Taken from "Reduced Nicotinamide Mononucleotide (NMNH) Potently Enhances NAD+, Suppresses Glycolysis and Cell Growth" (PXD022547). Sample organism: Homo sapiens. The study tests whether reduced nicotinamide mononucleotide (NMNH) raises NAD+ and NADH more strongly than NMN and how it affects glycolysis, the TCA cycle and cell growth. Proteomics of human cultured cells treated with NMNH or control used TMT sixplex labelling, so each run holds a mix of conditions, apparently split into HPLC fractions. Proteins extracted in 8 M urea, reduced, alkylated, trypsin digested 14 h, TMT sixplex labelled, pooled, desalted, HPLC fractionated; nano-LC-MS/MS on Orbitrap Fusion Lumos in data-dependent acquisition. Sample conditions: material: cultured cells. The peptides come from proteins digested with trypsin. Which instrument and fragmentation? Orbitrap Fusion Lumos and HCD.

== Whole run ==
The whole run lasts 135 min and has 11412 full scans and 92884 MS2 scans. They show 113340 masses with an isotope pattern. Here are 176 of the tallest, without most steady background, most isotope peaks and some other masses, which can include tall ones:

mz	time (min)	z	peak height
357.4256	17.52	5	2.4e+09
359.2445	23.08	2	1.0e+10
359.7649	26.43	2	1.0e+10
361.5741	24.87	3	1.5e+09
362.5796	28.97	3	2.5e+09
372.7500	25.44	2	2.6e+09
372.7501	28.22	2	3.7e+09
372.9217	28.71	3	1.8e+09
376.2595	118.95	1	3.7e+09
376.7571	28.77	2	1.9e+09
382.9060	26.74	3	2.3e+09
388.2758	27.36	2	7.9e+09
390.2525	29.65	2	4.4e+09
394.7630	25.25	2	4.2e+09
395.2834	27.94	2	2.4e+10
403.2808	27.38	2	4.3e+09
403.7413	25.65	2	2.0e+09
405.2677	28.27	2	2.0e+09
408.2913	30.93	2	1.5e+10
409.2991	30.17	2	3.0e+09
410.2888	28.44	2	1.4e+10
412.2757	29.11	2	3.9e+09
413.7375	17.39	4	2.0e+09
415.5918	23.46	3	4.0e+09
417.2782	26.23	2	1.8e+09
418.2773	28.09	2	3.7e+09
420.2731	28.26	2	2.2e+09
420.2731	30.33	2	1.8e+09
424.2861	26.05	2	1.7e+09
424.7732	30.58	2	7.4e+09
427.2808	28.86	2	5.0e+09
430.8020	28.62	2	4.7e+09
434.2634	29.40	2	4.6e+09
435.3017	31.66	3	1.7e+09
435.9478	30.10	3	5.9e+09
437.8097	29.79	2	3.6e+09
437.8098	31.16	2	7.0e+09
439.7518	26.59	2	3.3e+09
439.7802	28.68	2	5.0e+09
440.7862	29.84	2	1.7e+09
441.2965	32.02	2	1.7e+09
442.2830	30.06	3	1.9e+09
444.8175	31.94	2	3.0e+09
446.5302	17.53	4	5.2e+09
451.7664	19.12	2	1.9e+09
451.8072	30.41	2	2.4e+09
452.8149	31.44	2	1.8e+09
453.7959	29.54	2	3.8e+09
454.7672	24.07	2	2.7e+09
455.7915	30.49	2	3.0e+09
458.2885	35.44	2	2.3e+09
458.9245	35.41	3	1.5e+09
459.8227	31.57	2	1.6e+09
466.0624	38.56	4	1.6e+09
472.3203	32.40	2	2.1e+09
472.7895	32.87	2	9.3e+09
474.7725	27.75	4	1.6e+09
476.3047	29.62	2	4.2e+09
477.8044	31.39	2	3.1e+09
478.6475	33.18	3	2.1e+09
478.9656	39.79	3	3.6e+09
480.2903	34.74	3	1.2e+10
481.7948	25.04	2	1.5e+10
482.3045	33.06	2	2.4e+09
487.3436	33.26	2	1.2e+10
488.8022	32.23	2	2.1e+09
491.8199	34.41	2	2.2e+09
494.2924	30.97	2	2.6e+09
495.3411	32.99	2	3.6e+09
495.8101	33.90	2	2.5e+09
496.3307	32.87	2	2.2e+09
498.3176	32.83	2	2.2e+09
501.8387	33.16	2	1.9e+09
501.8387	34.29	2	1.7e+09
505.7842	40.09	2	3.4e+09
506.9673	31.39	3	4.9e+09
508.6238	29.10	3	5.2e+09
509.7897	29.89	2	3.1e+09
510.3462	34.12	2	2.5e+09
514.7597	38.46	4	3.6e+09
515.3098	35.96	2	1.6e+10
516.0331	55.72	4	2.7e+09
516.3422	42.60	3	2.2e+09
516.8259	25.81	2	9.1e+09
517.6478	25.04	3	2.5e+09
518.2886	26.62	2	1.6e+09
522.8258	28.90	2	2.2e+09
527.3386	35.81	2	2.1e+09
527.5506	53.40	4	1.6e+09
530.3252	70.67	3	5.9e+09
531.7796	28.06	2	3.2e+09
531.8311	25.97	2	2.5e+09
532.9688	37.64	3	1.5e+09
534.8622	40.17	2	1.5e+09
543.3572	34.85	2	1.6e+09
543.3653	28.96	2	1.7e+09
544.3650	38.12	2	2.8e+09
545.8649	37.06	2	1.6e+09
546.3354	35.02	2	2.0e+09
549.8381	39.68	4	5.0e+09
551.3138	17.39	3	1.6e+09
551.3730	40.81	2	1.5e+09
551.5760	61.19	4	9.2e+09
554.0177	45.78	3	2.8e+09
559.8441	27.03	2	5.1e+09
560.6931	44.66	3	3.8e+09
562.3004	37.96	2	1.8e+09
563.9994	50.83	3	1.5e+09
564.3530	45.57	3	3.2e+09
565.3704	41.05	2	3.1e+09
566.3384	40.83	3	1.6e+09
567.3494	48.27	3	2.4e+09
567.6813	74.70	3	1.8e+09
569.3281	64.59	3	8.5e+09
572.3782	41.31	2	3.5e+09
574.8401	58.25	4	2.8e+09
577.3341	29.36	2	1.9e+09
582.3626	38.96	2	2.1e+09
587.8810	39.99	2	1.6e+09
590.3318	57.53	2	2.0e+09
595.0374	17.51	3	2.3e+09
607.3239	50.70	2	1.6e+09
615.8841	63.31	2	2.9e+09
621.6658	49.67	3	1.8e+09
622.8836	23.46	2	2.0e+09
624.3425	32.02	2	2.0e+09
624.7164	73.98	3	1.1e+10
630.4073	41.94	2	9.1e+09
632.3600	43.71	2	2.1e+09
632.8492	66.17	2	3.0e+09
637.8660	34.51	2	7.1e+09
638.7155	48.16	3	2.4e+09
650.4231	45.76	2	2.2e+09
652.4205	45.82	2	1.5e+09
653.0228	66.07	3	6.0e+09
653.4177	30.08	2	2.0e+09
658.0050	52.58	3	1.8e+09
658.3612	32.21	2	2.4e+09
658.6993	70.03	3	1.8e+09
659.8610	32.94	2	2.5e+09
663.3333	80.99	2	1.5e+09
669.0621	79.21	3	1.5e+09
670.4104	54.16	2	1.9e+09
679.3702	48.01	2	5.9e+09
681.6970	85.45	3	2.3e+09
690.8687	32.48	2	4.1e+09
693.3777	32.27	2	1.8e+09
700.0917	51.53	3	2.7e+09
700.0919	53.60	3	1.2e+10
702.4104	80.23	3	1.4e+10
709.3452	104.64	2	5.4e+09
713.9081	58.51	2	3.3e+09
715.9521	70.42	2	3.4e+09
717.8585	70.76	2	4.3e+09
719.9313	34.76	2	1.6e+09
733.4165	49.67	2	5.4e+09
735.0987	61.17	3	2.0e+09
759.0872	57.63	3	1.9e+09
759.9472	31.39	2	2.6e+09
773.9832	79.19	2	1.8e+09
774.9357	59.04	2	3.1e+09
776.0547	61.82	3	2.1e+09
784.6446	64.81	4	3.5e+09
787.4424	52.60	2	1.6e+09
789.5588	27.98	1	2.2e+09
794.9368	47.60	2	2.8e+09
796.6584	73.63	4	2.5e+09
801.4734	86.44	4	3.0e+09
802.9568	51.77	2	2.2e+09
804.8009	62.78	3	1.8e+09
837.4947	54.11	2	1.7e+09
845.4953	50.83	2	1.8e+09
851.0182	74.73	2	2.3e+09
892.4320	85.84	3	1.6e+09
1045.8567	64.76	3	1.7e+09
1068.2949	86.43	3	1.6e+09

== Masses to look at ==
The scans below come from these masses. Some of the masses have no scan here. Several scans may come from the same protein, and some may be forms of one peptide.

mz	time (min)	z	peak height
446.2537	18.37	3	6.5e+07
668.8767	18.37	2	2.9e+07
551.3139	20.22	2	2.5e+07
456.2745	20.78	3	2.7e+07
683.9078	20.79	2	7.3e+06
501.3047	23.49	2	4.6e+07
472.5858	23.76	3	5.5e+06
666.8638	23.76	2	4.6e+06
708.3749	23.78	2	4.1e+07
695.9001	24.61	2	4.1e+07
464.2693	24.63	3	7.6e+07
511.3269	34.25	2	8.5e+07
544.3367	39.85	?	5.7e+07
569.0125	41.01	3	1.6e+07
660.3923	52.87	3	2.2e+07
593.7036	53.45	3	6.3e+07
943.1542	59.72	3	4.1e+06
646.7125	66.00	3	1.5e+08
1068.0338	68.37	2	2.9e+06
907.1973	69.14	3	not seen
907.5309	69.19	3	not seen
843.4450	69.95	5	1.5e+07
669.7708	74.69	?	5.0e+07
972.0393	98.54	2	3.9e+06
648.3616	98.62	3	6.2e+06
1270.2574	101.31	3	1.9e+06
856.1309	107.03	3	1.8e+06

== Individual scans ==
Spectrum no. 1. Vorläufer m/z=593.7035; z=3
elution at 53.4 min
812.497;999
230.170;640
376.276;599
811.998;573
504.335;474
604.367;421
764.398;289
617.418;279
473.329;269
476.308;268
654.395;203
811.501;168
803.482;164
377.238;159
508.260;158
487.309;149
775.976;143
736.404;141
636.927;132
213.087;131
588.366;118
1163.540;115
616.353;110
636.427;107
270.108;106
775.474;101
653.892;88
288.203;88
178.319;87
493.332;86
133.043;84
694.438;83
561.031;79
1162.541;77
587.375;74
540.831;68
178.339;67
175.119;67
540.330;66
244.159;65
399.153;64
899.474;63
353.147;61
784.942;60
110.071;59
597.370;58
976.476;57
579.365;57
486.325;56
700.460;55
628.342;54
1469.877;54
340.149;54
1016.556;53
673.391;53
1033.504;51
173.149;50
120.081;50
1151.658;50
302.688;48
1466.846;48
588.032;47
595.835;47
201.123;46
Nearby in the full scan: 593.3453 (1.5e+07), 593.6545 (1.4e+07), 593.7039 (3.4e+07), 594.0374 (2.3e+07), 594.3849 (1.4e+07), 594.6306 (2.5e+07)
Peak annotations: tag ion = 230.170, y1 = 376.276, y2 = 473.329, b2 = 508.260, y7++ isotope = 636.927, y7++ = 636.427, b7++ = 653.892, y3 = 587.375, b5++ isotope = 540.831, b5++ = 540.330, y4 = 700.460, p-NH3+++ = 588.032
Rank 1: [TMT6plex]-YDLTK[TMT6plex]LNPK[TMT6plex]
Match confidence: very high, 99%
Another precursor seems to contribute: [TMT6plex]-FVQC[Carbamidomethyl]PDGELQK[TMT6plex], 3+, precursor 593.65. Ions: b2 = 476.308, y2 = 504.335, b3 = 604.367, y3 = 617.418, b4 = 764.398, y5 = 803.482, b6 = 976.476, b7 = 1033.504, b8 = 1162.541

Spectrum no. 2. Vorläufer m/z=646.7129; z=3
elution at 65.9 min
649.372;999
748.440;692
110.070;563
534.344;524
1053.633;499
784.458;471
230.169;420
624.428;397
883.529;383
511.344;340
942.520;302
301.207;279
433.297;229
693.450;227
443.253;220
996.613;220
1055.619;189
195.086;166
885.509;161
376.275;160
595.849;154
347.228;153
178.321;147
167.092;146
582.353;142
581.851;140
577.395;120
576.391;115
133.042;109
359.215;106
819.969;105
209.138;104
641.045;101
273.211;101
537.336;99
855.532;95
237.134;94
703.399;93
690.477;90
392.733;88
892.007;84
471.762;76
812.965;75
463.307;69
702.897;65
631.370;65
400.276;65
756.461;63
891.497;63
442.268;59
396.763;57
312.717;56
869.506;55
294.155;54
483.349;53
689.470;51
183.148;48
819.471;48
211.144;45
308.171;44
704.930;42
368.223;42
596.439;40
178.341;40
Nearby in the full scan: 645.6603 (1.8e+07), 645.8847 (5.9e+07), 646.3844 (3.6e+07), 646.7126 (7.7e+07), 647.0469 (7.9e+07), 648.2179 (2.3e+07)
Peak annotations: y4 = 649.372, y5 = 748.440, Imm-H = 110.070, y3 = 534.344, b8 = 1053.633, b5 = 784.458, tag ion = 230.169, b4 = 624.428, b6 = 883.529, b3 = 511.344, y7 = 942.520, b1 = 301.207, y2 = 433.297, y6++ = 443.253, b7 = 996.613, internal-GH = 195.086, y1 = 376.275, b9++ = 595.849, internal-GH-CO = 167.092, Imm-C(cam) = 133.042, internal-HV-CO = 209.138, a1 = 273.211, a6 = 855.532, internal-HV = 237.134, b11++ isotope = 703.399, y7++ = 471.762, b11++ = 702.897, a5 = 756.461, internal-GHV = 294.155, a3 = 483.349, internal-PI-CO = 183.148, y13++ = 819.471, internal-PI = 211.144, internal-LGH = 308.171
Rank 1: [TMT6plex]-APIIC[Carbamidomethyl]VLGHVDTGK[TMT6plex]
Match confidence: very high, 99%

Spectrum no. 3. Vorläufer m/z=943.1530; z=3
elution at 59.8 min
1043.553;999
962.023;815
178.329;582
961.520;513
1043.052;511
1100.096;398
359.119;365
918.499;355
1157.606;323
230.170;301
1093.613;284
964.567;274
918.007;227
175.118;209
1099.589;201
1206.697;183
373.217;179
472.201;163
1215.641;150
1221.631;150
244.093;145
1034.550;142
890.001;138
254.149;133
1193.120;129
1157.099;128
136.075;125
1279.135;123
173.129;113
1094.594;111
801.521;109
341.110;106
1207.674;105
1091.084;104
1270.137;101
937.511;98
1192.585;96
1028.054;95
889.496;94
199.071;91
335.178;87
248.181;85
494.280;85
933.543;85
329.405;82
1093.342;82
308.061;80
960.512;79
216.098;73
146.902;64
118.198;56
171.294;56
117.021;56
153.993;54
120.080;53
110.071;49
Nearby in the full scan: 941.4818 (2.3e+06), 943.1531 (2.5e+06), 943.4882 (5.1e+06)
Peak annotations: no assignments
Rank 1: unidentified

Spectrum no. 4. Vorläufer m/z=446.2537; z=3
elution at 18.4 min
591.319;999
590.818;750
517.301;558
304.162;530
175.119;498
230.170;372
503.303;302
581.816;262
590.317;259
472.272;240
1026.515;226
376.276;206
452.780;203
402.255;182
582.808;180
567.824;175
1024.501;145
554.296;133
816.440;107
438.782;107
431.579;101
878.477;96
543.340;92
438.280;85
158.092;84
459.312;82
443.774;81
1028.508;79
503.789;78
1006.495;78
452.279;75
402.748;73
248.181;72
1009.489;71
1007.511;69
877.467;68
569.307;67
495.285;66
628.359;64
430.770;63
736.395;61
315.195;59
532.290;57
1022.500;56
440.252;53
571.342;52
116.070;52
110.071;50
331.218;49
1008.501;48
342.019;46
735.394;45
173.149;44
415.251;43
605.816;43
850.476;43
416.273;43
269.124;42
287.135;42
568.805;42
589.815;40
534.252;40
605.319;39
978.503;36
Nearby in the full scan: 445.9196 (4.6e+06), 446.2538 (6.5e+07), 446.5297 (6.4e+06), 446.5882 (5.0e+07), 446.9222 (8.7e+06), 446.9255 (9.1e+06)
Peak annotations: b5++ = 517.301, y2 = 304.162, y1 = 175.119, tag ion = 230.170, b6++ = 581.816, b4++ = 452.780, b3++ = 402.255, y1-NH3 = 158.092, b4-H2O++ = 443.774, p-H2O+++ = 440.252, b1 = 331.218, y2-NH3 = 287.135, y4 = 534.252
Rank 1: [TMT6plex]-TDK[TMT6plex]TEER
Match confidence: high, 90%

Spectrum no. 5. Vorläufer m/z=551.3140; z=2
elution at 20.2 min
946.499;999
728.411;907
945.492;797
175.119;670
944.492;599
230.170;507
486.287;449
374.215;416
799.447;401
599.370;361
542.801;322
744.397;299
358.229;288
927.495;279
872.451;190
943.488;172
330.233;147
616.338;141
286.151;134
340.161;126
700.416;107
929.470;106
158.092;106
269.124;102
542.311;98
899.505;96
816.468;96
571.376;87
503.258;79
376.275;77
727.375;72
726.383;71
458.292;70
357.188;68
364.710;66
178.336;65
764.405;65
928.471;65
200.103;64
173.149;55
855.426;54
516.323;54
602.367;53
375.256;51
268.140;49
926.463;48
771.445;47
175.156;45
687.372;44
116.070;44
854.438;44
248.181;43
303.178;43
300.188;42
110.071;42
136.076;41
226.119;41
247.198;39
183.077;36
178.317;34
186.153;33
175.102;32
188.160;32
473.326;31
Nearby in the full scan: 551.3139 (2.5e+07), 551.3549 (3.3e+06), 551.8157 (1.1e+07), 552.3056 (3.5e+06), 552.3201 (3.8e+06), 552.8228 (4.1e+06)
Peak annotations: b4 = 728.411, y1 = 175.119, tag ion = 230.170, b2 = 486.287, y3 = 374.215, b5 = 799.447, b3 = 599.370, p-NH3++ = 542.801, y6 = 744.397, b1 = 358.229, b6 = 927.495, a1 = 330.233, y5 = 616.338, y2-NH3 = 286.151, a4 = 700.416, y1-NH3 = 158.092, p-H2O++ = 542.311, a3 = 571.376, y4 = 503.258, y6-NH3 = 727.375, y6-H2O = 726.383, a2 = 458.292, y3-NH3 = 357.188, internal-AQ = 200.103, y2 = 303.178
Rank 1: [TMT6plex]-QQLEAQR
Match confidence: very high, 99%

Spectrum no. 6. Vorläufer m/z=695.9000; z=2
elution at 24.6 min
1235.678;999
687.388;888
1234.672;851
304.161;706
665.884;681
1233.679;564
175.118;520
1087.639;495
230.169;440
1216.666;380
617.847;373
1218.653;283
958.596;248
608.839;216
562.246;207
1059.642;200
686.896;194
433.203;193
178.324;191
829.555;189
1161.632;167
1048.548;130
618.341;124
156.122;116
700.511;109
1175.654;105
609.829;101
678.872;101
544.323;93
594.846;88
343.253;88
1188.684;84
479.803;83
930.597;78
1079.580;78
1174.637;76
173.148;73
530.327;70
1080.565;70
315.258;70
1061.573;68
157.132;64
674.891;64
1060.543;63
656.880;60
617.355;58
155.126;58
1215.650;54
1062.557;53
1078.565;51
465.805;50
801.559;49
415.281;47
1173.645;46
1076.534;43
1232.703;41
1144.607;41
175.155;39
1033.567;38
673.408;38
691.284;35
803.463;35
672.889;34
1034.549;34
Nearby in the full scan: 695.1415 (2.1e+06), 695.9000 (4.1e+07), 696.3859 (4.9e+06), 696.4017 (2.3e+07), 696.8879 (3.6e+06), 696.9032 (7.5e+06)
Peak annotations: p-NH3++ = 687.388, y2 = 304.161, y1 = 175.118, b5 = 1087.639, tag ion = 230.169, b4 = 958.596, b6++ = 608.839, y4 = 562.246, a5 = 1059.642, p-H2O++ = 686.896, y3 = 433.203, b3 = 829.555, y6 = 1048.548, b2 = 700.511, b5++ = 544.323, b1 = 343.253, b4++ = 479.803, a4 = 930.597, a1 = 315.258, a3 = 801.559, y5 = 691.284
Rank 1: [TMT6plex]-LK[TMT6plex]EEEER
Match confidence: high, 90%
Other contenders: [TMT6plex]-IK[TMT6plex]EEEER - very low, 5%

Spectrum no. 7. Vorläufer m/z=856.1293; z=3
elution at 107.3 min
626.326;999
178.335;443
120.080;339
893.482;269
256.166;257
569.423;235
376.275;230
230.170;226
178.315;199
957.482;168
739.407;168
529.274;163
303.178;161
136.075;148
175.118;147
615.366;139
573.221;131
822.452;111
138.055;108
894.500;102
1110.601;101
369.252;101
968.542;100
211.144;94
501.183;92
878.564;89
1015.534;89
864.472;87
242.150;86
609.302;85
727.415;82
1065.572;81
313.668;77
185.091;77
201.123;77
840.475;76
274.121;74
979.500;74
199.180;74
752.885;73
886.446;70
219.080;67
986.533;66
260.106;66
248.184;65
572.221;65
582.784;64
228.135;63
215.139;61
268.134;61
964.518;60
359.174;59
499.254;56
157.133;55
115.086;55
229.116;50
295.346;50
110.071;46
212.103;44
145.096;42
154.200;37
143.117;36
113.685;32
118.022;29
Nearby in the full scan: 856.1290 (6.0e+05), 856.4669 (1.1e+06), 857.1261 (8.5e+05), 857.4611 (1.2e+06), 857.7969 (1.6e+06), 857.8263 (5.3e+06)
Peak annotations: no assignments
Rank 1: no reliable match

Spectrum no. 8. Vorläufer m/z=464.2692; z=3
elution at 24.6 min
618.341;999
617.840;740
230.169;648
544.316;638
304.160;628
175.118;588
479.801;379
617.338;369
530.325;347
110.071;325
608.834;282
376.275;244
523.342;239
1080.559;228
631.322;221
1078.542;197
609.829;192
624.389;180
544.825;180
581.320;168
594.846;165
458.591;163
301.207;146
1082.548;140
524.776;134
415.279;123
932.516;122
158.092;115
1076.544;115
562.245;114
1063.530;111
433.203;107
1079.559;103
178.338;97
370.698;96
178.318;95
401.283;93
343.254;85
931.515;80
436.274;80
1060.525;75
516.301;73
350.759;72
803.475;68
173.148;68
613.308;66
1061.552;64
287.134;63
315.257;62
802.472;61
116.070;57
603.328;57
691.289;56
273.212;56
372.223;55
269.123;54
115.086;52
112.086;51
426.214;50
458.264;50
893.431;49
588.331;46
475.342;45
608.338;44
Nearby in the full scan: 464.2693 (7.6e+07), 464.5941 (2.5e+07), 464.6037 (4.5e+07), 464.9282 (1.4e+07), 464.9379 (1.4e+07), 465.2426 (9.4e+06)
The same neutral mass as scan 6, in a different charge state and at about the same time. Recurring here: scan 6's b1, b4++, y1, y2, y3, y4 and y5.
Peak annotations: tag ion = 230.169, y2 = 304.160, y1 = 175.118, b4++ = 479.801, p-NH3+++ = 458.591, y6++ = 524.776, b3++ = 415.279, y1-NH3 = 158.092, y4 = 562.245, y3 = 433.203, b1 = 343.254, b2++ = 350.759, y2-NH3 = 287.134, a1 = 315.257, y5 = 691.289, Imm-R-NH3 = 112.086, p-H2O+++ = 458.264
Rank 1: [TMT6plex]-LK[TMT6plex]EEEER
Match confidence: high, 90%
Other contenders: [TMT6plex]-IK[TMT6plex]EEEER - very low, 5%

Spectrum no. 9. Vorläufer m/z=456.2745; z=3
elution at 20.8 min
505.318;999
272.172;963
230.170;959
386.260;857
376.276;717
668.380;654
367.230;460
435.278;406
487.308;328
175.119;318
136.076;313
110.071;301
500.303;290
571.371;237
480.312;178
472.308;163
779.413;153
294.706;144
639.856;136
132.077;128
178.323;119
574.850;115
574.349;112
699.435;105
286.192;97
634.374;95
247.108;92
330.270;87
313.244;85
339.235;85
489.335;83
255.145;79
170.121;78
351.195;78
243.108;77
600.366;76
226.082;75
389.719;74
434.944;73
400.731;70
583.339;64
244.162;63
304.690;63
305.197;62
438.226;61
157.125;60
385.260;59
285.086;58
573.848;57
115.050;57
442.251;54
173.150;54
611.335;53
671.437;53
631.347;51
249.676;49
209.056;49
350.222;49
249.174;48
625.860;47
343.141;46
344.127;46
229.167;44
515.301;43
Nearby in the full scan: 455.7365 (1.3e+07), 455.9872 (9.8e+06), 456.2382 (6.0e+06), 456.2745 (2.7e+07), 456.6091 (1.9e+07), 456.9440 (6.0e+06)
Peak annotations: y2 = 505.318, tag ion = 230.170, y1 = 376.276, y3 = 668.380, y2-H2O = 487.308, Imm-Y = 136.076, b3 = 571.371, y4-NH3 = 779.413, b4 = 699.435, b3++ = 286.192, y6++ = 634.374, internal-K[TMT6plex]NQ = 600.366, y4-H2O++ = 389.719, a4 = 671.437, b4++ = 350.222, y6-NH3++ = 625.860
Rank 1: VK[TMT6plex]NQYEK[TMT6plex]
Match confidence: very high, 99%

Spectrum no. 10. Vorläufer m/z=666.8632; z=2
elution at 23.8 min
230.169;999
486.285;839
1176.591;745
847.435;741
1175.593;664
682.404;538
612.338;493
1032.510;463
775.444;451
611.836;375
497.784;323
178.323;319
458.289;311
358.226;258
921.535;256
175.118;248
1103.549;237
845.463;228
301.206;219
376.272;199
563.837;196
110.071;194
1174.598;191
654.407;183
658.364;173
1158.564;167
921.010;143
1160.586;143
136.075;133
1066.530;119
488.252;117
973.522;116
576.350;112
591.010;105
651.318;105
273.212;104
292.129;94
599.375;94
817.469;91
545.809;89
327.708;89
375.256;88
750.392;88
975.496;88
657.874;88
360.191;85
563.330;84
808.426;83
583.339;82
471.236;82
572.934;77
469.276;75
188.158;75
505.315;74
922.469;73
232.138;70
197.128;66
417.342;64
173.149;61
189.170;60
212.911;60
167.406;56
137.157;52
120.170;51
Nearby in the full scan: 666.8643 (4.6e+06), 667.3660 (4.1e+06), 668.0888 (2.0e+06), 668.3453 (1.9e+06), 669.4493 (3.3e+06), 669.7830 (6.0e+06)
Peak annotations: tag ion = 230.169, b3 = 486.285, y7 = 847.435, b5 = 682.404, y9 = 1032.510, a3 = 458.289, b2 = 358.226, y1 = 175.118, b6 = 845.463, b1 = 301.206, a5 = 654.407, Imm-Y = 136.075, y4 = 488.252, b7 = 973.522, y5 = 651.318, a1 = 273.212, a6 = 817.469, y6 = 750.392, y8 = 975.496, y3 = 360.191, b4 = 583.339, y2 = 232.138
Rank 1: [TMT6plex]-AGQPVYQQGR
Match confidence: very high, 99%

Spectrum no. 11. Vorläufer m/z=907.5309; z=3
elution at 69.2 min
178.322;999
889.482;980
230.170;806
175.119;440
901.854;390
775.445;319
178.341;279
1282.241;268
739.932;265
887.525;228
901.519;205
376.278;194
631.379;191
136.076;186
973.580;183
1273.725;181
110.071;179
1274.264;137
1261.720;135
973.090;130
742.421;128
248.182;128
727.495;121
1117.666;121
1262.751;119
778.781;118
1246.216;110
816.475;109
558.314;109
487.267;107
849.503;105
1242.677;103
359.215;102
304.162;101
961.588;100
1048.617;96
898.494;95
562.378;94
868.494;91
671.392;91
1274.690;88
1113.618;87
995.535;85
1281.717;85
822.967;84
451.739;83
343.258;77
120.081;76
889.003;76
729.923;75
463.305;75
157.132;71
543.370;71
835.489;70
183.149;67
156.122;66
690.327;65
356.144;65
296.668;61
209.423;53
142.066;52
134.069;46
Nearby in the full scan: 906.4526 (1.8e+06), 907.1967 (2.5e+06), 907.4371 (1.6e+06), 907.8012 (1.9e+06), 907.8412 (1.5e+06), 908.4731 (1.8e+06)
Peak annotations: tag ion = 230.170, y1 = 175.119, p-NH3+++ isotope = 901.854, y7 = 775.445, p-NH3+++ = 901.519, y9++ = 631.379, b11++ = 973.090, b5 = 742.421, b3 = 558.314, b2 = 487.267, b1 = 359.215, b4 = 671.392, Imm-F = 120.081, b9++ = 729.923
Rank 1: [TMT6plex]-EQAIAMLK[TMT6plex]DK[TMT6plex]EPGSFIVR as its M+1 isotope
Match confidence: high, 85%

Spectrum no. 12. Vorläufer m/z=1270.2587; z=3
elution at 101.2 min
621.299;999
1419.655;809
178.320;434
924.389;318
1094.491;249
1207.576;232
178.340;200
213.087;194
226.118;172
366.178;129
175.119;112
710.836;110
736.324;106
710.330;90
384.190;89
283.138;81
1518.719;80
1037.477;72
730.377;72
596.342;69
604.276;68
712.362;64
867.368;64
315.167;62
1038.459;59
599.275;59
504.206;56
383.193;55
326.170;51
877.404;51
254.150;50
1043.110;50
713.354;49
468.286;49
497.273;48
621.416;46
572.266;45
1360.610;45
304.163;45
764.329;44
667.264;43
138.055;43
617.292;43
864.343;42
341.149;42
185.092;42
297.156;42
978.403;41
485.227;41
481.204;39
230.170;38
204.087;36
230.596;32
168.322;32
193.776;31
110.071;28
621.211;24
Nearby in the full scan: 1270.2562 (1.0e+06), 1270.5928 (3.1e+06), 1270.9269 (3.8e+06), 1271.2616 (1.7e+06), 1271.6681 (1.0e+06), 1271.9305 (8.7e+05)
Peak annotations: y5 = 621.299, y13 = 1419.655, y8 = 924.389, y10 = 1094.491, y11 = 1207.576, internal-DP = 213.087, internal-PQ = 226.118, y1 = 175.119, y13++ isotope = 710.836, y6 = 736.324, y13++ = 710.330, internal-PQGT = 384.190, internal-PQG = 283.138, y14 = 1518.719, y9 = 1037.477, b7 = 730.377, internal-PQGTLV = 596.342, y5-NH3 = 604.276, b7-H2O = 712.362, y7 = 867.368, internal-NSL = 315.167, b6-H2O = 599.275, b5 = 504.206, internal-PDLG = 383.193, internal-PDL = 326.170, b7-NH3 = 713.354, internal-PQGTL = 497.273, y2 = 304.163, b6 = 617.292, internal-DP-CO = 185.092, internal-NSL-H2O = 297.156
Rank 1: SSQNSLLSDGFGSNVGEDPQGTLVPDLGLGMDGPYER
Match confidence: high, 90%

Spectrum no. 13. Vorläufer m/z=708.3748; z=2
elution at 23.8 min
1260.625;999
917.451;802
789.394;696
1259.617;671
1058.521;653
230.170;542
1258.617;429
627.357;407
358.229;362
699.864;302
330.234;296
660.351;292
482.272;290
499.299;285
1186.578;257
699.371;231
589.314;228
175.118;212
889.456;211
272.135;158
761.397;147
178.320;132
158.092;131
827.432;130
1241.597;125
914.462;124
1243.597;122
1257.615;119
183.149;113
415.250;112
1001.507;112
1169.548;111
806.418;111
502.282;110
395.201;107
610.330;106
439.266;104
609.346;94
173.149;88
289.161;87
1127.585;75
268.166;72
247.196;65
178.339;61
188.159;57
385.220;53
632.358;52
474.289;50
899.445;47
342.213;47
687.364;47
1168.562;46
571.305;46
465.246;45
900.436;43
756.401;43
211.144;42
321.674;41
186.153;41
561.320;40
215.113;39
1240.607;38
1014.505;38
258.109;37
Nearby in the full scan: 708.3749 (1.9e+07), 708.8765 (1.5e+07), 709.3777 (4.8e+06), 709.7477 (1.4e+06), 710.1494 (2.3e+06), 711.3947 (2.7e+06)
Peak annotations: b7 = 917.451, b6 = 789.394, y11 = 1058.521, tag ion = 230.170, y6 = 627.357, b1 = 358.229, p-NH3++ = 699.864, a1 = 330.234, b5 = 660.351, y5-NH3 = 482.272, y5 = 499.299, p-H2O++ = 699.371, b4 = 589.314, y1 = 175.118, a7 = 889.456, y3-NH3 = 272.135, a6 = 761.397, y1-NH3 = 158.092, y8 = 827.432, y9 = 914.462, internal-PL-CO = 183.149, b2 = 415.250, y10 = 1001.507, b3 = 502.282, y6-NH3 = 610.330, y3 = 289.161, b9 = 1127.585, internal-PLG = 268.166, y4-NH3 = 385.220, a5 = 632.358, a3 = 474.289, b7-H2O = 899.445, b4-H2O = 571.305, y7 = 756.401, internal-PL = 211.144, a4 = 561.320, y2-NH3 = 215.113, b8 = 1014.505, internal-EQ = 258.109
Rank 1: [TMT6plex]-QGSSAEQPLGGR
Match confidence: very high, 99%

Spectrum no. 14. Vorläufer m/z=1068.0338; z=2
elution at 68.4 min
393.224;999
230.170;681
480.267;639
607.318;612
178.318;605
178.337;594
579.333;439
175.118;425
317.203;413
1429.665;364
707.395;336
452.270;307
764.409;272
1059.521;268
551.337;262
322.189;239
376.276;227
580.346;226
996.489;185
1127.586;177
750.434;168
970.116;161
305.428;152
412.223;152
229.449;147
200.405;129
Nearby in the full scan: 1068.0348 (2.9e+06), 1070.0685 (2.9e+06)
Peak annotations: y3 = 393.224, tag ion = 230.170, b2 = 480.267, y5 = 607.318, b3 = 579.333, y1 = 175.118, b1 = 317.203, b4 = 707.395, a2 = 452.270, b5 = 764.409, p-NH3++ = 1059.521, a3 = 551.337, y2 = 322.189, b7-H2O = 996.489, b8 = 1127.586
Rank 1: [TMT6plex]-SYVQGYSLSQADVDAFR
Match confidence: very high, 99%

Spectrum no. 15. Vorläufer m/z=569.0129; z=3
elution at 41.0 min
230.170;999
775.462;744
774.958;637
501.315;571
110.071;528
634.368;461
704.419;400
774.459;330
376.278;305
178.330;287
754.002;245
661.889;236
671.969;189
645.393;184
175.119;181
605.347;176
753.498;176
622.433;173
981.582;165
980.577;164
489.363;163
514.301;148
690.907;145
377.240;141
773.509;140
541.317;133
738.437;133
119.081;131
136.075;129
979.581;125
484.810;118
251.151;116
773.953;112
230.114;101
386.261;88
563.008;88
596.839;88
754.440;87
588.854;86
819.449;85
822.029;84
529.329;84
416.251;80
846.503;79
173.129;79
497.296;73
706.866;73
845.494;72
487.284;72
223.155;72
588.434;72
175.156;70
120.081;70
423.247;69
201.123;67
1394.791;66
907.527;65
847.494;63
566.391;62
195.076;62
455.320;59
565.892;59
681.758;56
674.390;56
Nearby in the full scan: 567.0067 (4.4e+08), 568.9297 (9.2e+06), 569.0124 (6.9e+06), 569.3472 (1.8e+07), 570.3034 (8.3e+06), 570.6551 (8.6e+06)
Peak annotations: tag ion = 230.170, b4++ = 501.315, y5 = 704.419, y1 = 376.278, y8++ = 645.393, p-H2O+++ = 563.008, y7++ = 588.854, y6 = 819.449, b2 = 529.329, b1 = 416.251, y2-H2O++ = 223.155
Rank 1: [TMT6plex]-WIK[TMT6plex]DGPSSK[TMT6plex]
Match confidence: very high, 99%

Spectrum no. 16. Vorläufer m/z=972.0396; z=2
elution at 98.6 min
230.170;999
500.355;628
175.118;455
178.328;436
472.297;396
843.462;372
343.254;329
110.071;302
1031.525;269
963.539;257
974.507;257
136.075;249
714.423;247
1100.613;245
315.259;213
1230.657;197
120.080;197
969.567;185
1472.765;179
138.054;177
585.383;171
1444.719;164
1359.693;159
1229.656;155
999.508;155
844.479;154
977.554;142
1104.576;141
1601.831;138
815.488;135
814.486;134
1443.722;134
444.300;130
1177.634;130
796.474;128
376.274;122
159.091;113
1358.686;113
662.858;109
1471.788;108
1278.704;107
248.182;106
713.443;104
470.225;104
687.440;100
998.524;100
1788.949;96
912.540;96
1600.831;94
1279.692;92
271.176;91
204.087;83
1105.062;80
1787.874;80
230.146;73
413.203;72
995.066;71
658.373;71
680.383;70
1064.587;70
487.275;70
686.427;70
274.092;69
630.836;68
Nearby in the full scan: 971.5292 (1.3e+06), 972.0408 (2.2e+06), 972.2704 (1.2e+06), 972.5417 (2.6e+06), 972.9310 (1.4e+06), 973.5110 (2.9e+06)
Peak annotations: tag ion = 230.170, y4 = 500.355, y1 = 175.118, b2 = 472.297, b5 = 843.462, b1 = 343.254, b7 = 1031.525, p-NH3++ = 963.539, b6 = 974.507, b4 = 714.423, y10 = 1100.613, a1 = 315.259, y11 isotope = 1230.657, y9 = 969.567, b3 = 585.383, b11 isotope = 1444.719, y12 isotope = 1359.693, y11 = 1229.656, y14 isotope = 1601.831, y7 = 815.488, b11 = 1443.722, a2 = 444.300, y12 = 1358.686, y13 = 1471.788, y8 = 912.540, y14 = 1600.831, y2-NH3 = 271.176, internal-PSLD = 413.203, a4 = 686.427
Rank 1: [TMT6plex]-IELEEMGPSLDLVLR
Match confidence: very high, 99%

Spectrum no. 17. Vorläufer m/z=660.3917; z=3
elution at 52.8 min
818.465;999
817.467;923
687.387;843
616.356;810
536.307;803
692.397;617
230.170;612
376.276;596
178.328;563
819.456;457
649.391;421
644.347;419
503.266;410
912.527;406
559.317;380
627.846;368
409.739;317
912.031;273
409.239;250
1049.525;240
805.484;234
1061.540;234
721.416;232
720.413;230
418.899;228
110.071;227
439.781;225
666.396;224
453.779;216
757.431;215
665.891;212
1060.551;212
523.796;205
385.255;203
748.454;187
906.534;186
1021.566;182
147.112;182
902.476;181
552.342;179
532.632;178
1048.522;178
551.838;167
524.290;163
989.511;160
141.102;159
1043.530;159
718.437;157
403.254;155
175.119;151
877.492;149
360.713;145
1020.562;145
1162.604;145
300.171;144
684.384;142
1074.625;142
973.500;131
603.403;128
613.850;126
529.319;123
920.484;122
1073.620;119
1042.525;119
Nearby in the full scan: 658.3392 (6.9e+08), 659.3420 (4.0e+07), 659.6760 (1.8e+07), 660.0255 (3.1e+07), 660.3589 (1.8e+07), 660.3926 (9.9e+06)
Peak annotations: b7++ = 616.356, y2 = 536.307, tag ion = 230.170, y1 = 376.276, y3 = 649.391, b8++ isotope = 666.396, b4++ = 453.779, b8++ = 665.891, y4 = 748.454, b4 = 906.534, b6++ isotope = 552.342, b6++ = 551.838, b3++ = 403.254, y5 = 877.492, y7 isotope = 1074.625, y7 = 1073.620
Rank 1: [TMT6plex]-K[TMT6plex]MSTPVEVLC[Carbamidomethyl]K[TMT6plex]
Match confidence: very high, 99%

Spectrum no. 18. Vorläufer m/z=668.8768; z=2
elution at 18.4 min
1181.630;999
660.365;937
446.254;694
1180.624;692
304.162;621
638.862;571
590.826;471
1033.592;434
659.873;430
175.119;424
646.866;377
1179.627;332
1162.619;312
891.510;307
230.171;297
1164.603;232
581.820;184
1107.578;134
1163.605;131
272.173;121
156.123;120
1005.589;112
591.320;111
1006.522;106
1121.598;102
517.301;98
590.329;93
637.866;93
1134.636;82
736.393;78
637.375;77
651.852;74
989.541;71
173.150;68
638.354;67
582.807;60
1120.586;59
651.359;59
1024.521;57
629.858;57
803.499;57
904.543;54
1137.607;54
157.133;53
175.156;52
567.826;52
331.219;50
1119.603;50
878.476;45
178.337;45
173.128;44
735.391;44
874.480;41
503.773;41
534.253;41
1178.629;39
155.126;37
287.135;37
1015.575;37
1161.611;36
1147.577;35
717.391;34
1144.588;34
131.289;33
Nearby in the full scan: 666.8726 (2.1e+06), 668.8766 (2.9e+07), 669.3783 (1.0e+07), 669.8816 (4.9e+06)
Same neutral mass as scan 4, at another charge and at about the same time. The peaks in common include scan 4's b1, b5++, b6++, y1, y2 and y4.
Peak annotations: p-NH3++ = 660.365, y5++ = 446.254, y2 = 304.162, b5 = 1033.592, p-H2O++ = 659.873, y1 = 175.119, b6 = 1162.619, y5 = 891.510, tag ion = 230.171, b6++ = 581.820, y6 = 1006.522, b5++ = 517.301, a6 = 1134.636, b3 = 803.499, b4 = 904.543, b1 = 331.219, y5-NH3 = 874.480, y6++ = 503.773, y4 = 534.253, y2-NH3 = 287.135, b5-H2O = 1015.575
Rank 1: [TMT6plex]-TDK[TMT6plex]TEER
Match confidence: very high, 99%

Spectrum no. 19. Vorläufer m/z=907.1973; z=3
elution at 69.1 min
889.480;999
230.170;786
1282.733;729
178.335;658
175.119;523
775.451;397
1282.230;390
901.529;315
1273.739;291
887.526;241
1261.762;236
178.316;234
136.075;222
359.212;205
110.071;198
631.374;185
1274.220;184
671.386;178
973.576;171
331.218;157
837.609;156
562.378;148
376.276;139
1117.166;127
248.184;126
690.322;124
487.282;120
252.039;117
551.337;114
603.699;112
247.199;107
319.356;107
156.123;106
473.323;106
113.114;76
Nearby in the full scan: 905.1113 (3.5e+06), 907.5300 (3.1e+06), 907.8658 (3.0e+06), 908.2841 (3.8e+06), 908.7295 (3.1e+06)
Peak annotations: tag ion = 230.170, y1 = 175.119, y7 = 775.451, p-NH3+++ = 901.529, y9 = 1261.762, b1 = 359.212, y9++ = 631.374, b4 = 671.386, a1 = 331.218, y16++ = 1117.166
Rank 1: [TMT6plex]-EQAIAMLK[TMT6plex]DK[TMT6plex]EPGSFIVR
Match confidence: moderate, 80%

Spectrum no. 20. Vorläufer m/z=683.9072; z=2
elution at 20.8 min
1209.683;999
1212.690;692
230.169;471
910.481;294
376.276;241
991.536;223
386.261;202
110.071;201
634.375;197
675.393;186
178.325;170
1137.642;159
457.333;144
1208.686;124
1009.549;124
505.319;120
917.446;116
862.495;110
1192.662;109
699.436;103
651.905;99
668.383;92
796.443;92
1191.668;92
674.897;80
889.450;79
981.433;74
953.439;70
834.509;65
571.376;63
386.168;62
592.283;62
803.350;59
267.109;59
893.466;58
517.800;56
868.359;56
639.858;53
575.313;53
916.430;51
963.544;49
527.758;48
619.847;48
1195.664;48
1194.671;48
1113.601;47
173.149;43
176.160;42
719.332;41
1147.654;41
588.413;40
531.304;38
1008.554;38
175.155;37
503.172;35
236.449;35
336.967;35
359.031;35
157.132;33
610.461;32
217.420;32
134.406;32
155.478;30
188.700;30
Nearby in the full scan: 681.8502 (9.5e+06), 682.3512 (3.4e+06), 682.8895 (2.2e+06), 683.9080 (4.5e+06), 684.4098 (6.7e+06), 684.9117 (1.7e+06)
Same neutral mass as scan 9, in a different charge state and at about the same time. Recurring here: that scan's b3, b4, y1, y2, y3 and y6++.
Peak annotations: tag ion = 230.169, y5 = 910.481, y1 = 376.276, b6 = 991.536, y6++ = 634.375, p-NH3++ = 675.393, b2 = 457.333, y2 = 505.319, b5 = 862.495, b4 = 699.436, y3 = 668.383, y4 = 796.443, p-H2O++ = 674.897, a5 = 834.509, b3 = 571.376, a6 = 963.544
Rank 1: VK[TMT6plex]NQYEK[TMT6plex]
Match confidence: very high, 99%

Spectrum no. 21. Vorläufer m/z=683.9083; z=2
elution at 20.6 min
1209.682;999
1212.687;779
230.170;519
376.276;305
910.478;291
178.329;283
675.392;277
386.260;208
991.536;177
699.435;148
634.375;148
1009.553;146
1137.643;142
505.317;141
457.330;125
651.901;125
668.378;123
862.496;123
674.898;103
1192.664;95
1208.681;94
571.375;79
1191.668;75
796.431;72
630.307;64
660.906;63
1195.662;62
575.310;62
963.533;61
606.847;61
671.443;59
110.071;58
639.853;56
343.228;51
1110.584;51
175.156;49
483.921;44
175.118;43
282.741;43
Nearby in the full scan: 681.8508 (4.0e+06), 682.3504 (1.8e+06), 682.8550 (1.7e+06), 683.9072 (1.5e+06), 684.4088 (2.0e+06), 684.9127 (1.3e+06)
The same neutral mass as scan 9, at another charge and at about the same time. Recurring here: that scan's b3, b4, y1, y2, y3 and y6++.
Peak annotations: tag ion = 230.170, y1 = 376.276, y5 = 910.478, p-NH3++ = 675.392, b6 = 991.536, b4 = 699.435, y6++ = 634.375, y2 = 505.317, b2 = 457.330, y3 = 668.378, b5 = 862.496, p-H2O++ = 674.898, b3 = 571.375, y4 = 796.431, a4 = 671.443
Rank 1: VK[TMT6plex]NQYEK[TMT6plex]
Match confidence: very high, 99%

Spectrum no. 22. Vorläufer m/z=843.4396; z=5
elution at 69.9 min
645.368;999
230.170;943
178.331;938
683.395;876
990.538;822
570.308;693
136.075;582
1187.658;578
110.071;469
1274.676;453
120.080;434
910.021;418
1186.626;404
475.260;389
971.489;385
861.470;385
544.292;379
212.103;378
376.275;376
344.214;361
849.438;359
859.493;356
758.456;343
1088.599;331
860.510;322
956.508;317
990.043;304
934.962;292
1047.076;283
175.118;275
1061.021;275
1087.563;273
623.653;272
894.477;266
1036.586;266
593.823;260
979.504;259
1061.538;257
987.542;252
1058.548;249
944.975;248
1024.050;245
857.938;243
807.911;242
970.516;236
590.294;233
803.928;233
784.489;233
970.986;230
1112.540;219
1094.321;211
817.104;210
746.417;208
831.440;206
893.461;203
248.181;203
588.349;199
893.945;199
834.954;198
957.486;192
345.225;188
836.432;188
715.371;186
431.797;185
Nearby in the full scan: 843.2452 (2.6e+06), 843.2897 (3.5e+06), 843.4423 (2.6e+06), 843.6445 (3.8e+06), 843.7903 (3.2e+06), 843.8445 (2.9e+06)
Peak annotations: no assignments
Rank 1: unassigned

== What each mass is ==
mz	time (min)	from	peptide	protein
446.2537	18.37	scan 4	[TMT6plex]-TDK[TMT6plex]TEER	TNS3
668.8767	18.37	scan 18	[TMT6plex]-TDK[TMT6plex]TEER	TNS3
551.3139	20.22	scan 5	[TMT6plex]-QQLEAQR	HOMER3
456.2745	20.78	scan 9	VK[TMT6plex]NQYEK[TMT6plex]	EIF5B
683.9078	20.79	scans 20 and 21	VK[TMT6plex]NQYEK[TMT6plex]	EIF5B
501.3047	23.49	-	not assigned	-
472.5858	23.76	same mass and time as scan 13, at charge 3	[TMT6plex]-QGSSAEQPLGGR	TNS3
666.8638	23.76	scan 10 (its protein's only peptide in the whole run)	[TMT6plex]-AGQPVYQQGR	MICAL1 (rests on one peptide)
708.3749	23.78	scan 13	[TMT6plex]-QGSSAEQPLGGR	TNS3
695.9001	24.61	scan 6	[TMT6plex]-LK[TMT6plex]EEEER	EIF5B (or a close relative)
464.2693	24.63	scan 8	[TMT6plex]-LK[TMT6plex]EEEER	EIF5B (or a close relative)
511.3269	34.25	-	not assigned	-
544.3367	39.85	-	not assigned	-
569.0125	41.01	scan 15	[TMT6plex]-WIK[TMT6plex]DGPSSK[TMT6plex]	TNS3
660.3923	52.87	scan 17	[TMT6plex]-K[TMT6plex]MSTPVEVLC[Carbamidomethyl]K[TMT6plex]	CSNK1A1L (or a close relative)
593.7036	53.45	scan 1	[TMT6plex]-YDLTK[TMT6plex]LNPK[TMT6plex]	TNS3
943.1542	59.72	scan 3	not assigned	-
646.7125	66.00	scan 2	[TMT6plex]-APIIC[Carbamidomethyl]VLGHVDTGK[TMT6plex]	EIF5B
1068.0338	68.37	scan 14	[TMT6plex]-SYVQGYSLSQADVDAFR	CARS1
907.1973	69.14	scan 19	[TMT6plex]-EQAIAMLK[TMT6plex]DK[TMT6plex]EPGSFIVR (uncertain)	TNS3, if the peptide is right
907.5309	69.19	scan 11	[TMT6plex]-EQAIAMLK[TMT6plex]DK[TMT6plex]EPGSFIVR as its M+1 isotope	TNS3
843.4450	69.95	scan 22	not assigned	-
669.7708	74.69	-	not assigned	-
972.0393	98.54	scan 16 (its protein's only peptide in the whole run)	[TMT6plex]-IELEEMGPSLDLVLR	RPF2 (rests on one peptide)
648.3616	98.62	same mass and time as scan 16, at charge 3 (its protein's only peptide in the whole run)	[TMT6plex]-IELEEMGPSLDLVLR	RPF2 (rests on one peptide)
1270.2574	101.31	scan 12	SSQNSLLSDGFGSNVGEDPQGTLVPDLGLGMDGPYER	TNS3
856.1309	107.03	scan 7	not assigned	-

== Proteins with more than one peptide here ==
- Scans 1, 4, 11, 12, 13, 15 and 18: 6 peptides of Tensin-3 (TNS3, Q68CZ2). These scans cover residues 59-67, 402-408, 515-551, 760-771, 1180-1197 and 1390-1398 of its 1445 residues. Scan 19 may belong here too.
- Scans 2, 6, 8, 9, 20 and 21: 3 peptides of Eukaryotic translation initiation factor 5B (EIF5B, O60841). These scans cover residues 351-357, 631-644 and 915-921 of its 1220 residues. 1 of the peptides could also come from a close relative.